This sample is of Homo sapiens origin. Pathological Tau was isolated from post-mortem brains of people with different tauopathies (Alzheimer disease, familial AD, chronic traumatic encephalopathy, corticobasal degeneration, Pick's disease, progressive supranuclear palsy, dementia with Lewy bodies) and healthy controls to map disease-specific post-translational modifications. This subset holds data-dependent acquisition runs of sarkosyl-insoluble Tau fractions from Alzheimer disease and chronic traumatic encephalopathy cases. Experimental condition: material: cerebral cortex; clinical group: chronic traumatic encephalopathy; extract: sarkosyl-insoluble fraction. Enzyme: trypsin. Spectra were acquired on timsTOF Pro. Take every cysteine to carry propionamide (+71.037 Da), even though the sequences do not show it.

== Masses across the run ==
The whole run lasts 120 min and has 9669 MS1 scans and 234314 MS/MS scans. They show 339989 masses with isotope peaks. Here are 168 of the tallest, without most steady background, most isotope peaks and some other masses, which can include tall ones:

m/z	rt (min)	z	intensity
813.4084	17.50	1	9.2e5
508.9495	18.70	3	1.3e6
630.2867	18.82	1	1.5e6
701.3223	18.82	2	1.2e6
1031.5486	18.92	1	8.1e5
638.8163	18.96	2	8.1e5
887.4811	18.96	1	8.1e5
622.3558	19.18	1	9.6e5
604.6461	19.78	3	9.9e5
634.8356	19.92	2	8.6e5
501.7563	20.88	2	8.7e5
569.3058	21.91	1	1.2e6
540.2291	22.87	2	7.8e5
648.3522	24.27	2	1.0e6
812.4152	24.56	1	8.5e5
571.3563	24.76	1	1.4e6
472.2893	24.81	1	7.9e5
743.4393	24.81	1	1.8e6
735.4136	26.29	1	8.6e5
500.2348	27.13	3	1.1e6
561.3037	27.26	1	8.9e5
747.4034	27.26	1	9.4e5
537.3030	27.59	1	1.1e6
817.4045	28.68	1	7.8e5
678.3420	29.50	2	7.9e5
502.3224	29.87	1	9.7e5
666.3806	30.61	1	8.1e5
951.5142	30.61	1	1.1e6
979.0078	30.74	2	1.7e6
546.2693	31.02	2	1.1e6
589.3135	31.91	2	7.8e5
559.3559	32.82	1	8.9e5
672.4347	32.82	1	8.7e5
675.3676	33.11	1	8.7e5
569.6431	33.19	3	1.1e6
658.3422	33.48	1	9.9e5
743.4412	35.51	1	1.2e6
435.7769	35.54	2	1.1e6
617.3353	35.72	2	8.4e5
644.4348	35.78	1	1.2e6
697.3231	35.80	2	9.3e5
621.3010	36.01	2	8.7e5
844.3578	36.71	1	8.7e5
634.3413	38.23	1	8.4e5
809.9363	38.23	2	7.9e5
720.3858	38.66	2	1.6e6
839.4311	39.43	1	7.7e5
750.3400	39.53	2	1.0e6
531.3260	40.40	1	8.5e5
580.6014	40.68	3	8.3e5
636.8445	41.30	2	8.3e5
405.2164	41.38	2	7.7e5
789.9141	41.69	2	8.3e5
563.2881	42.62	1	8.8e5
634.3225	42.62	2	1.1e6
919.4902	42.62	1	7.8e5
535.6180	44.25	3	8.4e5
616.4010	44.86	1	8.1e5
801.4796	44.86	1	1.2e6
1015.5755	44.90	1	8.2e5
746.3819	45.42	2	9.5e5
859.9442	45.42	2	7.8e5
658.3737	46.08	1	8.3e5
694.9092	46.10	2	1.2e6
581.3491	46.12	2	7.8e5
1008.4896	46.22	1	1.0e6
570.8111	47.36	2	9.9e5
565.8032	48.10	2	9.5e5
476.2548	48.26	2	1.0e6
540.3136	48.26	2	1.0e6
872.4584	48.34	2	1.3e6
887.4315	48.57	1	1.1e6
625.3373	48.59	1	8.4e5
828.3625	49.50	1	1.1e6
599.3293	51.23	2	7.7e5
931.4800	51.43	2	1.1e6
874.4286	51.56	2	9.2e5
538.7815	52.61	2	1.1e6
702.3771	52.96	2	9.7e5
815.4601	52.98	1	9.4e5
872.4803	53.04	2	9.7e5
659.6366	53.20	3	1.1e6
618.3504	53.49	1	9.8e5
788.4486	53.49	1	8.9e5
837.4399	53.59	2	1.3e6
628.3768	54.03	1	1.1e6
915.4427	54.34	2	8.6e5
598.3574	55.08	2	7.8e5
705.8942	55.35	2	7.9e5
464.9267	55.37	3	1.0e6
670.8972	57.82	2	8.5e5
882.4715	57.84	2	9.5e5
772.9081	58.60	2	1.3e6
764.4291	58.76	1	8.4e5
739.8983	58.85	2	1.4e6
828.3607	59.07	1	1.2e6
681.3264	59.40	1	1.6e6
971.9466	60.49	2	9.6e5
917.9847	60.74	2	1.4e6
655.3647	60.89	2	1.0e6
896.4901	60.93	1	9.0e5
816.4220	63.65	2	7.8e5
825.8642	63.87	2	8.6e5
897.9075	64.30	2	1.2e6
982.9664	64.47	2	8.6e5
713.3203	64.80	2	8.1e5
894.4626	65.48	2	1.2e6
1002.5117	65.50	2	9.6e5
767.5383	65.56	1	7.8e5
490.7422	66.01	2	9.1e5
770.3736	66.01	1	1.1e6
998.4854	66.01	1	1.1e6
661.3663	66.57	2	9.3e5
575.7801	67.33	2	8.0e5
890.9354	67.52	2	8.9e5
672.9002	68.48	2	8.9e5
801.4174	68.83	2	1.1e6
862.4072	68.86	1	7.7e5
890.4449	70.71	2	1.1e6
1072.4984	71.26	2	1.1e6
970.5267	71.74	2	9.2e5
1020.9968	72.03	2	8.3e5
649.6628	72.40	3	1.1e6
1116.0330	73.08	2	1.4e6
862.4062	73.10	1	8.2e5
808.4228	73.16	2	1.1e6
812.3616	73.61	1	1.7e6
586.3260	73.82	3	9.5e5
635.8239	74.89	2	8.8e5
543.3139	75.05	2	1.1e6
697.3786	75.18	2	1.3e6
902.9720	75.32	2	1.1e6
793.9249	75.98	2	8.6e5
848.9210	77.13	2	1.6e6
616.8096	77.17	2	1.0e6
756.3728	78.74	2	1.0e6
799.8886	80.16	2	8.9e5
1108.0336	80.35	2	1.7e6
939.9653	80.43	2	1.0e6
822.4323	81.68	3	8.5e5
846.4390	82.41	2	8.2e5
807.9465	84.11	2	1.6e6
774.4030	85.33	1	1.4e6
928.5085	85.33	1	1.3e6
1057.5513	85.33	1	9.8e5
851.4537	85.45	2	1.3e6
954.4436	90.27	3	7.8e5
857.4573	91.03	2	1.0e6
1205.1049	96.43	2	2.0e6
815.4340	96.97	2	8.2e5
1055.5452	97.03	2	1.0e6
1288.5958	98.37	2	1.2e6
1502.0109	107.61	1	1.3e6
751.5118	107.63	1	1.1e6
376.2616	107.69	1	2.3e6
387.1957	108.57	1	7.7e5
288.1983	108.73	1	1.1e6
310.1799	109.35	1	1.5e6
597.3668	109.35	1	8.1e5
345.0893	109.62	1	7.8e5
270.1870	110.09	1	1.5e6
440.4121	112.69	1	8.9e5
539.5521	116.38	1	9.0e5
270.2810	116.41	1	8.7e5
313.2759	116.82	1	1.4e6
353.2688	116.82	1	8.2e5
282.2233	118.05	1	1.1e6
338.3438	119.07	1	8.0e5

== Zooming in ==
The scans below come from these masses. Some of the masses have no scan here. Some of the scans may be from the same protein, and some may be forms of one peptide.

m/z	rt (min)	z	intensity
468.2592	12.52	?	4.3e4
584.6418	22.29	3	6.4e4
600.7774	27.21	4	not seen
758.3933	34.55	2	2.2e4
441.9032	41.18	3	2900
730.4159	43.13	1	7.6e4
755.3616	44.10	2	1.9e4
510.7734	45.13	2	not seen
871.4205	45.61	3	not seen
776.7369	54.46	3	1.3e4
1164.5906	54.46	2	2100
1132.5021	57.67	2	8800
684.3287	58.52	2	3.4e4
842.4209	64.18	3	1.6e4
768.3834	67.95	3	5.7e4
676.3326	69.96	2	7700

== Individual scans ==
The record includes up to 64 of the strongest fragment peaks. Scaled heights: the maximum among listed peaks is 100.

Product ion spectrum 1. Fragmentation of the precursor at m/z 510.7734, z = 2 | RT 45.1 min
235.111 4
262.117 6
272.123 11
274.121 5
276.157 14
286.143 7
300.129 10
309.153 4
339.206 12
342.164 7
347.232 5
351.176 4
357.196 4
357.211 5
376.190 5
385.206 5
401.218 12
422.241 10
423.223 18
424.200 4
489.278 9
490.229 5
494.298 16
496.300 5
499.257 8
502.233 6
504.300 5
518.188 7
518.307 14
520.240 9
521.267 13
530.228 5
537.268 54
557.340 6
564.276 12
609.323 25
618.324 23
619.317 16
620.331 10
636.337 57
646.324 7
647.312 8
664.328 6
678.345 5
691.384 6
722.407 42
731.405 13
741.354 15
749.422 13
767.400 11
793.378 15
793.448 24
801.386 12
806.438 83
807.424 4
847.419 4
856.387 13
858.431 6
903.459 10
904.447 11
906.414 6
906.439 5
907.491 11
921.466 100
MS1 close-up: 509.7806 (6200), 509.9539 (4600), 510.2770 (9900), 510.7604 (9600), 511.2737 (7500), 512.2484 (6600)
Rank 1: VDGLVNFEK [confident, 99%]
Fragment assignments:
262.12,internal-NF
272.12,b3
276.16,y2
357.21,a4
385.21,b4
423.22,y3
490.23,internal-VNFE
520.24,y4-NH3
537.27,y4
618.32,y5-H2O
619.32,y5-NH3
636.34,y5
731.41,y6-H2O
749.42,y6
806.44,y7
903.46,y8-H2O
904.45,y8-NH3
921.47,y8

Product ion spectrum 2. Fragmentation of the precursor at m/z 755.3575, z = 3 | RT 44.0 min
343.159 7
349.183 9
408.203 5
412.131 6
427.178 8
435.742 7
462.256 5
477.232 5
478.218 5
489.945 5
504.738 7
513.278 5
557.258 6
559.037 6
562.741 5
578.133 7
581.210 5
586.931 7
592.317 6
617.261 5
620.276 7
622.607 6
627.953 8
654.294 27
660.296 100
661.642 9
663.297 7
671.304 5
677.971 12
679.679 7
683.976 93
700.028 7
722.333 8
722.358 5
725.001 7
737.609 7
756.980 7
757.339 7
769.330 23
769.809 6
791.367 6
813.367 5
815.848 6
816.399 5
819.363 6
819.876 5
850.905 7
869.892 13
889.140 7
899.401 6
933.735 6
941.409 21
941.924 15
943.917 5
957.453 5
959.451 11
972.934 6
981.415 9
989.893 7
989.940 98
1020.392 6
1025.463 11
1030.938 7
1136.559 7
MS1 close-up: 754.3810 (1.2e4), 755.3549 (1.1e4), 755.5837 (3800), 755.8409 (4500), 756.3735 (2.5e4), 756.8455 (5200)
Rank 1: TLAPSGTVDNFSDSGHSEISSR [fairly confident, 90%]
Fragment assignments:
343.16,internal-PSGT
349.18,y3
408.20,y7++
557.26,internal-PSGTVD
660.30,y19+++
683.98,y20+++
769.33,y14++
941.41,y18++
959.45,y9
981.42,y19-NH3++
989.94,y19++
1025.46,y20++

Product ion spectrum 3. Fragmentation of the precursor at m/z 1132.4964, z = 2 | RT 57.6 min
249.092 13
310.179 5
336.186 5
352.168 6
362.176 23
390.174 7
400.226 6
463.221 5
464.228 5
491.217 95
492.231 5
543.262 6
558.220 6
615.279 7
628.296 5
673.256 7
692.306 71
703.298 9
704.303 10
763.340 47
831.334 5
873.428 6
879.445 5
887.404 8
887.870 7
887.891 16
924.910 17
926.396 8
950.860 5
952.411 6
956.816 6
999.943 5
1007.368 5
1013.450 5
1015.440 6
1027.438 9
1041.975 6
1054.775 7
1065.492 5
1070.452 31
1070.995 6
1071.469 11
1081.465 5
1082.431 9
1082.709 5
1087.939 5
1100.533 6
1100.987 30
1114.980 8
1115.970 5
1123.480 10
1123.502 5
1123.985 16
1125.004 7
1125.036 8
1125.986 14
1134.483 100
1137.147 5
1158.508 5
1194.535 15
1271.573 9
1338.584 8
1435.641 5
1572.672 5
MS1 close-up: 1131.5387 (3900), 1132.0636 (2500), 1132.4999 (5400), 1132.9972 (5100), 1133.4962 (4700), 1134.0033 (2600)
Rank 1: TM[+15.9949]IEPDQYSLGSYAPM[+15.9949]SEGR [confident, 99%]
Fragment assignments:
249.09,b2
362.18,b3
463.22,a4
491.22,b4
692.31,y6
703.30,b6
763.34,y7
887.40,y16++
926.40,y8
999.94,y18-NH3++
1013.45,y9
1070.45,y10
1081.47,b9
1123.48,precursor-H2O++
1123.99,precursor-NH3++
1194.54,b10
1338.58,b12
1572.67,b14

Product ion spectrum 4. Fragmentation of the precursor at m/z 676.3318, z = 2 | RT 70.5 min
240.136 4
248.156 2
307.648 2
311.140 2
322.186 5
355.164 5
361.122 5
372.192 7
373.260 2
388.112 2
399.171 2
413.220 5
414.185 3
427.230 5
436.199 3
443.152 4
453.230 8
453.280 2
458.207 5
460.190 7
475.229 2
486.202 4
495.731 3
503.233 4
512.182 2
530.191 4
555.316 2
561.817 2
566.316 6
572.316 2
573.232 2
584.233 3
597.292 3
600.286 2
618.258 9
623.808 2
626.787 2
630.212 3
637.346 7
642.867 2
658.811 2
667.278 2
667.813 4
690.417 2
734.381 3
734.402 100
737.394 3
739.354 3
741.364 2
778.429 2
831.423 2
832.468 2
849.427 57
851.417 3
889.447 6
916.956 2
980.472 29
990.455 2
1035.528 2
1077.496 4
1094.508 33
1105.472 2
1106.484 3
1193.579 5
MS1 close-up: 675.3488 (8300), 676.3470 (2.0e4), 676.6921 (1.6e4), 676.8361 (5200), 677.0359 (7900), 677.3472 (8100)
Rank 1: ASVNMDPALMFR [confident, 99%]
Fragment assignments:
240.14,b3-H2O
322.19,y2
355.16,b4-NH3
372.19,b4
413.22,internal-PALM
436.20,y3-NH3
453.23,y3
460.19,internal-VNMD
486.20,b5-NH3
503.23,b5
566.32,y4
597.29,y10++
618.26,b6
637.35,y5
667.81,precursor-NH3++
734.40,y6
831.42,y7-H2O
849.43,y7
980.47,y8
1077.50,y9-NH3
1094.51,y9
1193.58,y10

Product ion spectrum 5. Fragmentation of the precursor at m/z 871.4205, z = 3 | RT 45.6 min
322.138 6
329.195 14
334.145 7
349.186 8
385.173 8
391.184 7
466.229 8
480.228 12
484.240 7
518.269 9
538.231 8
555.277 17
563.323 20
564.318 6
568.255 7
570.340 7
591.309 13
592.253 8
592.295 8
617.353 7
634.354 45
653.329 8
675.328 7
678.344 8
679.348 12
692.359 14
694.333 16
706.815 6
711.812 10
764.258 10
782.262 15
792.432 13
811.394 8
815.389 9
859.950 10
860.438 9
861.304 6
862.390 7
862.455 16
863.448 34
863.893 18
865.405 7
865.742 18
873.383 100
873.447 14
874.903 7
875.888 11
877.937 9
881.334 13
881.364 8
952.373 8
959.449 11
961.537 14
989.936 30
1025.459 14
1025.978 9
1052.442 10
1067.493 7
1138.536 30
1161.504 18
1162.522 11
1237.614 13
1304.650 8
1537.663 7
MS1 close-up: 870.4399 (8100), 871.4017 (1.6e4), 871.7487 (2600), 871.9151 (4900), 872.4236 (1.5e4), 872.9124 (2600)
Compared with scan 2, this peptide measures about 348.19 Da heavier. Recurring here: scan 2's y9, y19++ and y20++.
Rank 1: KGYTLAPSGTVDNFSDSGHSEISSR [fairly confident, 90%]
Fragment assignments:
322.14,internal-GYT
349.19,b3
480.23,y9++
563.32,b5
591.31,y5
634.35,b6
678.34,y6
711.81,y13++
815.39,y7
862.39,b17-NH3++
865.41,precursor-H2O+++
865.74,precursor-NH3+++
959.45,y9
989.94,y19++
1025.46,y20++
1161.50,y11
1304.65,b13
1537.66,y14
Probably mixed in: M[+15.9949]DENEFVAVTSTNAAK, charge 2, m/z 871.90; its peaks: y7 692.36, b6 782.26, y9 862.46, b7 881.33, b8 952.37

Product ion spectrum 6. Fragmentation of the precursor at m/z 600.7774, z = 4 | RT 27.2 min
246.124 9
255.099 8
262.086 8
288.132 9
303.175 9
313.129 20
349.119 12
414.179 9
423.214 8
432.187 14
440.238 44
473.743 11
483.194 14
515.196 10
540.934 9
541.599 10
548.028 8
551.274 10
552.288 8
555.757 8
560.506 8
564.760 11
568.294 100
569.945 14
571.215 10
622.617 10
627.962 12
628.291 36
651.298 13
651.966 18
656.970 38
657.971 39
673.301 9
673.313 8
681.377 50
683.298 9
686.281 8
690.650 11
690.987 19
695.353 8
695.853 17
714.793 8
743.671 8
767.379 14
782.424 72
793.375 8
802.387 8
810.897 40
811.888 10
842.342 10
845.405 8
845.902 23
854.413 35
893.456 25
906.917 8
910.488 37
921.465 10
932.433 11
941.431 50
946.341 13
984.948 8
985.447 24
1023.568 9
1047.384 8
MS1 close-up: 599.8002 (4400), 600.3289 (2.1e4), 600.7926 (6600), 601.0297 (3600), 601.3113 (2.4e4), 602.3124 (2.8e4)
Rank 1: GSWTSCSSGSHDNIQTIQHQR [confident, 99%]
Fragment assignments:
262.09,internal-SC
288.13,internal-WT
303.18,y2
313.13,b3-H2O
349.12,internal-SCS
414.18,b4-H2O
423.21,y3-NH3
432.19,b4
440.24,y3
540.93,y14+++
551.27,y4-NH3
564.76,y19++++
568.29,y4
569.95,y15+++
627.96,y16+++
656.97,y17+++
681.38,y5
690.65,y18+++
690.99,y18+++ iso1
695.35,y11++
767.38,y13++
782.42,y6
802.39,y14-NH3++
810.90,y14++
845.41,y15-H2O++
845.90,y15-NH3++
854.41,y15++
893.46,y7-NH3
910.49,y7
932.43,y16-H2O++
941.43,y16++
984.95,y17++
1023.57,y8

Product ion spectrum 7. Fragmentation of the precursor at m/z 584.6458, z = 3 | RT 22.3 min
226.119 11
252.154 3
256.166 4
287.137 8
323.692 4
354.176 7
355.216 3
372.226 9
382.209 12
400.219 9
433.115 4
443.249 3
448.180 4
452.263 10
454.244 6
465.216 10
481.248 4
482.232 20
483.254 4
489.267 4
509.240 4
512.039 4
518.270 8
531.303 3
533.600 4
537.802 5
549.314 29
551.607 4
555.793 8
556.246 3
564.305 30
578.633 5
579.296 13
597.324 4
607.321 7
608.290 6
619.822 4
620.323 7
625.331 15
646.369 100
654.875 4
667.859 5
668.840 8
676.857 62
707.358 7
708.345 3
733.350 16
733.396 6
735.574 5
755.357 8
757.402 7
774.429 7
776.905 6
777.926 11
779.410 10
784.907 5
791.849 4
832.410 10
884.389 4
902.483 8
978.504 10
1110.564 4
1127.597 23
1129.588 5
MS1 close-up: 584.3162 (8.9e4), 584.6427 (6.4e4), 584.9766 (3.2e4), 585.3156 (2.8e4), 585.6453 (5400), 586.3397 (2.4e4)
Rank 1: AQSLPQPQQQPPPAHK [confident, 99%]
Fragment assignments:
226.12,internal-PQ
287.14,b3
323.69,y6++
354.18,internal-QPQ
372.23,a4
382.21,b4-H2O
400.22,b4
452.26,y4
489.27,y13+++
549.31,y5
555.79,y10-NH3++
564.31,y10++
578.63,precursor-H2O+++
607.32,b6-H2O
619.82,y11-NH3++
625.33,b6
646.37,y6
676.86,y12++
733.40,y13++
757.40,y7-NH3
774.43,y7
776.91,y14++
902.48,y8
978.50,b9
1110.56,y10-NH3
1127.60,y10

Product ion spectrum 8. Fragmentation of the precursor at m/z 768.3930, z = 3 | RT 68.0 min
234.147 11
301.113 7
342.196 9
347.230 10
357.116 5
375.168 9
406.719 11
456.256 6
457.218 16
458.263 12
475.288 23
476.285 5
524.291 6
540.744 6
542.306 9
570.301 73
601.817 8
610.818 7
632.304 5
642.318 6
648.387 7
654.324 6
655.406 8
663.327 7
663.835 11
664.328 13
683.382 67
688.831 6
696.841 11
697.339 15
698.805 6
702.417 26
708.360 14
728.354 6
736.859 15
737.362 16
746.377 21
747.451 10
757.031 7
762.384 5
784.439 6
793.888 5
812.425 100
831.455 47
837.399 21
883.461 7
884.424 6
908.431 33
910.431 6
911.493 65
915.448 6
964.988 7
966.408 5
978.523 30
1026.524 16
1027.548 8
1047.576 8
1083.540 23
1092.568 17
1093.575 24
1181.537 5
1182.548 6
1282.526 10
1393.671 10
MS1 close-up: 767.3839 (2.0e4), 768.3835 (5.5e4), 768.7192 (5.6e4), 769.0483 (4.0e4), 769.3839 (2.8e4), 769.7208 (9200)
Rank 1: RGDQILEVN[+0.9840]GQNFENIQLSK [confident, 99%]
Fragment assignments:
234.15,y2
301.11,internal-GDQ
342.20,b6++
347.23,y3
406.72,b7++
456.26,b8++
457.22,b4
458.26,y4-NH3
475.29,y4
542.31,a5
570.30,b5
601.82,y10-H2O++
610.82,y10++
654.32,b12-H2O++
663.33,b12++
663.84,b12++ iso1
683.38,b6
696.84,y12++
697.34,y12++ iso1
702.42,y6
728.35,b13-NH3++
736.86,b13++
737.36,y13-H2O++
746.38,y13++
762.38,precursor-H2O+++
812.43,b7
831.46,y7
911.49,b8
978.52,y8
1026.52,b9
1083.54,b10
1092.57,y9

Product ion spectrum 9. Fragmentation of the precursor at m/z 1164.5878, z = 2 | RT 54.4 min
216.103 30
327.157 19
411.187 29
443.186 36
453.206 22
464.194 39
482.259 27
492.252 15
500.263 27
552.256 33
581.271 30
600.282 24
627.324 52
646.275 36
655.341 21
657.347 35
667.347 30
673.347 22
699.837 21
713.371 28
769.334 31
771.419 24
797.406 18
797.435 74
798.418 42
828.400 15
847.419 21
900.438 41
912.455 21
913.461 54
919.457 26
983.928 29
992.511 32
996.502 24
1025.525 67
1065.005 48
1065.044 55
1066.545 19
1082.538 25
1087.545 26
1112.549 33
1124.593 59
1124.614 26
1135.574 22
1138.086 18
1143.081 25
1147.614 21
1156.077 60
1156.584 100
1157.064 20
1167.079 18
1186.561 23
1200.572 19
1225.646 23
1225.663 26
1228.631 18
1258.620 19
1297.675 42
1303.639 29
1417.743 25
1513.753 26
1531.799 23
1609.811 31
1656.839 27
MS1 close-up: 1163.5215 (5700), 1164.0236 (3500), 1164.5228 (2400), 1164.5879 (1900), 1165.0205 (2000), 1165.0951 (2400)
Rank 1: SLGSLSQGSTNATVLDVAQTGGHK [fairly confident, 90%]
Fragment assignments:
627.32,y6
655.34,b7-H2O
673.35,b7
797.44,y8
900.44,b10-H2O
912.46,y9
992.51,y20++
1025.53,y10
1082.54,b23-H2O++
1112.55,y23-NH3++
1124.61,y11
1156.08,precursor-NH3++
1156.58,precursor-NH3++ iso1
1186.56,b13-H2O
1225.65,y12
1303.64,b14
1513.75,b16-H2O

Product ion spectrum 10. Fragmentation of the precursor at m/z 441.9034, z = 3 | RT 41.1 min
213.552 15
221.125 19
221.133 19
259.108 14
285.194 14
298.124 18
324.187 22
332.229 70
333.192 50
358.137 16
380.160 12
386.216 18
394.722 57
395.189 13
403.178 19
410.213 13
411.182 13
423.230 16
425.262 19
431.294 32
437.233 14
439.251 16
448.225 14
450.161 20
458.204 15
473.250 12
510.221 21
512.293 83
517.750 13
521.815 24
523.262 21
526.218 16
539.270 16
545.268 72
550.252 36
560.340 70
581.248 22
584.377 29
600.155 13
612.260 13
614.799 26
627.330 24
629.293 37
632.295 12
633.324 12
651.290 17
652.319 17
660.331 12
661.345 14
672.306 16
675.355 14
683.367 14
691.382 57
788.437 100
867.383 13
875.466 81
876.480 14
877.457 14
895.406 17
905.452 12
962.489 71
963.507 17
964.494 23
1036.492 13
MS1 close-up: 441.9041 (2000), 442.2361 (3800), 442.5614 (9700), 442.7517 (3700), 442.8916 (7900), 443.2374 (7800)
Rank 1: TFLSSPMEVGKK [confident, 99%]
Fragment assignments:
221.13,a2
285.19,internal-VGK
332.23,y3
394.72,y7++
431.29,y4
560.34,y5
633.32,b6
691.38,y6
788.44,y7
875.47,y8
962.49,y9

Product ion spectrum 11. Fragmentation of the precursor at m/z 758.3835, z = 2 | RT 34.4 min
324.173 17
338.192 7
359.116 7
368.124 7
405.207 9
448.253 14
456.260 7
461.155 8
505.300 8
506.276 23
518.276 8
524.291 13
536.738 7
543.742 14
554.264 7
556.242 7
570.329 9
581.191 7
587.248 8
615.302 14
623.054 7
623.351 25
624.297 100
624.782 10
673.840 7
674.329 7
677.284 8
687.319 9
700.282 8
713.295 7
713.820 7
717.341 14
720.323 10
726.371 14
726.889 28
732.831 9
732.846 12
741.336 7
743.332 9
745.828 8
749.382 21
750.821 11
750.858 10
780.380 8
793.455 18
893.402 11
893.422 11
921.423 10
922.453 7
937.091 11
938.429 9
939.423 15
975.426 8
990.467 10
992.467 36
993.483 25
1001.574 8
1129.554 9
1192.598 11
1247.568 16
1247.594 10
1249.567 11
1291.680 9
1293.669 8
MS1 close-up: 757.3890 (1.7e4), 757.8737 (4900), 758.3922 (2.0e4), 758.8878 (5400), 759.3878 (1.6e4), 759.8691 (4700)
Rank 1: HSVSIVETNLGM[+15.9949]GR [fairly confident, 90%]
Fragment assignments:
324.17,b3
506.28,b5-H2O
524.29,b5
623.35,b6
749.38,precursor-H2O++
893.42,y8
992.47,y9
1192.60,y11
1291.68,y12

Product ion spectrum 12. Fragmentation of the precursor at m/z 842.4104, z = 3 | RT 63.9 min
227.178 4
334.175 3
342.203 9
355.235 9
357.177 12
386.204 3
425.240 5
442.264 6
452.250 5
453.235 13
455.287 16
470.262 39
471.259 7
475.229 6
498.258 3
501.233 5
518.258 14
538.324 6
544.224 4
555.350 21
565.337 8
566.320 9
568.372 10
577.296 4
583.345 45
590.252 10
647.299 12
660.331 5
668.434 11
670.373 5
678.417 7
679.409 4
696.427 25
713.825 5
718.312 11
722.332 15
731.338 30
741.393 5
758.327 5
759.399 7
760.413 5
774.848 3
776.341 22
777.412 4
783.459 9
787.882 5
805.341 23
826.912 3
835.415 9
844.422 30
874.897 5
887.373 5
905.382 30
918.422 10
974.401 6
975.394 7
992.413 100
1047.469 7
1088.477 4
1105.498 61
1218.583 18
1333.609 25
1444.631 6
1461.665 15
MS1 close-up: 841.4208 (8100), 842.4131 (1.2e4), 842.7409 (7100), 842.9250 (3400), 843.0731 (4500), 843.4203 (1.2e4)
Rank 1: GLYATATVISSPSTEELSQDQGDR [fairly confident, 90%]
Fragment assignments:
334.18,b3
475.23,y4
577.30,b6
590.25,y5
660.33,b7-H2O
718.31,y6
759.40,b8-H2O
774.85,y14++
777.41,b8
805.34,y7
874.90,y16++
918.42,y8
1047.47,y9
1444.63,y13-NH3

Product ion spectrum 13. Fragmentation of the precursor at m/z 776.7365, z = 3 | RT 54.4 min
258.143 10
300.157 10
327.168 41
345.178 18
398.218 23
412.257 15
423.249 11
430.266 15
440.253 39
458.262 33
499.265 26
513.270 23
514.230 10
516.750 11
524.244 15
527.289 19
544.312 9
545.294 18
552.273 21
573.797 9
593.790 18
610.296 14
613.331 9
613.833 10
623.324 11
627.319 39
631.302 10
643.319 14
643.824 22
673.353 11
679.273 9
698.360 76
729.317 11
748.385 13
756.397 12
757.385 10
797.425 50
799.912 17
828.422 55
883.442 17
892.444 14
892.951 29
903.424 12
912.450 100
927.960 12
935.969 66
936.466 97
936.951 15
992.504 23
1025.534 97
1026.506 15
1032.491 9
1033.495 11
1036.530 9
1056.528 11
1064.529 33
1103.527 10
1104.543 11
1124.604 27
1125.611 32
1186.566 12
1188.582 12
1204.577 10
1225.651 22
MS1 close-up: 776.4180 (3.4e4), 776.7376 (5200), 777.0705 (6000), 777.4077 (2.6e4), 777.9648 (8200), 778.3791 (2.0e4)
The same neutral mass as scan 9, in a different charge state and at about the same time. The peaks in common include that scan's b7, y6, y8, y9, y10, y11, y12 and y20++.
Rank 1: SLGSLSQGSTNATVLDVAQTGGHK [confident, 99%]
Fragment assignments:
258.14,b3
327.17,b4-H2O
345.18,b4
398.22,y4
430.27,a5
440.25,b5-H2O
458.26,b5
499.27,y5
513.27,y10++
527.29,b6-H2O
545.29,b6
610.30,y6-NH3
613.33,y12++
613.83,y12++ iso1
627.32,y6
673.35,b7
698.36,y7
756.40,y15++
797.43,y8
799.91,y16++
828.42,y17++
883.44,y18-H2O++
892.44,y18++
892.95,y18++ iso1
912.45,y9
935.97,y19++
936.47,y19++ iso1
992.50,y20++
1025.53,y10
1032.49,b11
1033.50,b11 iso1
1064.53,y22++
1103.53,b12
1124.60,y11
1125.61,y11 iso1
1186.57,b13-H2O
1204.58,b13
1225.65,y12

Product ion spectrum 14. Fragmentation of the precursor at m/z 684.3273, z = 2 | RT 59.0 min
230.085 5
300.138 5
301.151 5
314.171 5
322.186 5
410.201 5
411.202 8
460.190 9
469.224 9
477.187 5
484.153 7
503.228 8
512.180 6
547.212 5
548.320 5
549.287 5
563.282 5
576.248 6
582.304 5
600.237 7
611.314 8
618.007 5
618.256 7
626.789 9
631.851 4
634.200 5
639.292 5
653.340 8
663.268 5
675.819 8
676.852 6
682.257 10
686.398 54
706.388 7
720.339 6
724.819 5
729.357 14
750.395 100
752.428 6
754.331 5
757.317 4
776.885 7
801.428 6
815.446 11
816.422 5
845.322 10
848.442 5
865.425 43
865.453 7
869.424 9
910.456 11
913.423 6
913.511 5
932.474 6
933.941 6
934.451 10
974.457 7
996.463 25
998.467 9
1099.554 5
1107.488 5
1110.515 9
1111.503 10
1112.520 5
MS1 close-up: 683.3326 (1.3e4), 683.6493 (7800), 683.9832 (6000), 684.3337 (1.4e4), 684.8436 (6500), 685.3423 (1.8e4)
Against scan 4, this peptide measures about 15.99 Da heavier. Shared peaks include scan 4's b5, b6 and y2. Moved by the same mass: scan 4's y3 to 469.22, y4 to 582.30, y5 to 653.34, y6 to 750.40, y7 to 865.43.
Rank 1: ASVNMDPALM[+15.9949]FR [confident, 99%]
Fragment assignments:
301.15,internal-SVN
322.19,y2
469.22,y3
503.23,b5
582.30,y4
600.24,b6-H2O
618.26,b6
653.34,y5
675.82,precursor-NH3++
686.40,y6-CH4SO
750.40,y6
801.43,y7-CH4SO
865.43,y7
996.46,y8
1110.52,y9

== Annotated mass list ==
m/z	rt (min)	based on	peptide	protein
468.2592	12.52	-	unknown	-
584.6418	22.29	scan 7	AQSLPQPQQQPPPAHK	RAPGEF2
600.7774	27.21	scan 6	GSWTSCSSGSHDNIQTIQHQR	RAPGEF2
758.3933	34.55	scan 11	HSVSIVETNLGM[+15.9949]GR	RAPGEF2
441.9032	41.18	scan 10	TFLSSPMEVGKK	RAPGEF2
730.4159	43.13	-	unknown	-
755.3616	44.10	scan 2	TLAPSGTVDNFSDSGHSEISSR	RAPGEF2
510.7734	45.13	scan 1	VDGLVNFEK	RAPGEF2 (or a close relative)
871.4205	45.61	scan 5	KGYTLAPSGTVDNFSDSGHSEISSR	RAPGEF2
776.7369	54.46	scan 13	SLGSLSQGSTNATVLDVAQTGGHK	RAPGEF2
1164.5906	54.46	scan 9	SLGSLSQGSTNATVLDVAQTGGHK	RAPGEF2
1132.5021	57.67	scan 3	TM[+15.9949]IEPDQYSLGSYAPM[+15.9949]SEGR	RAPGEF2
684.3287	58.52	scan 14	ASVNMDPALM[+15.9949]FR	RAPGEF2
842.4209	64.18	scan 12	GLYATATVISSPSTEELSQDQGDR	RAPGEF2
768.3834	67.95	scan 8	RGDQILEVN[+0.9840]GQNFENIQLSK	RAPGEF2
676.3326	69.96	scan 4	ASVNMDPALMFR	RAPGEF2

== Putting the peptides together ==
- Scans 1, 2, 3, 4, 5, 6, 7, 8, 9, 10, 11, 12, 13 and 14: 12 peptides of Rap guanine nucleotide exchange factor 2 (RAPGEF2, Q9Y4G8). These scans cover residues 304-315, 429-448, 888-896, 911-922, 930-953, 1034-1049, 1127-1151, 1175-1188, 1193-1236 and 1247-1267 of its 1499 residues. 1 of the peptides could also come from a close relative.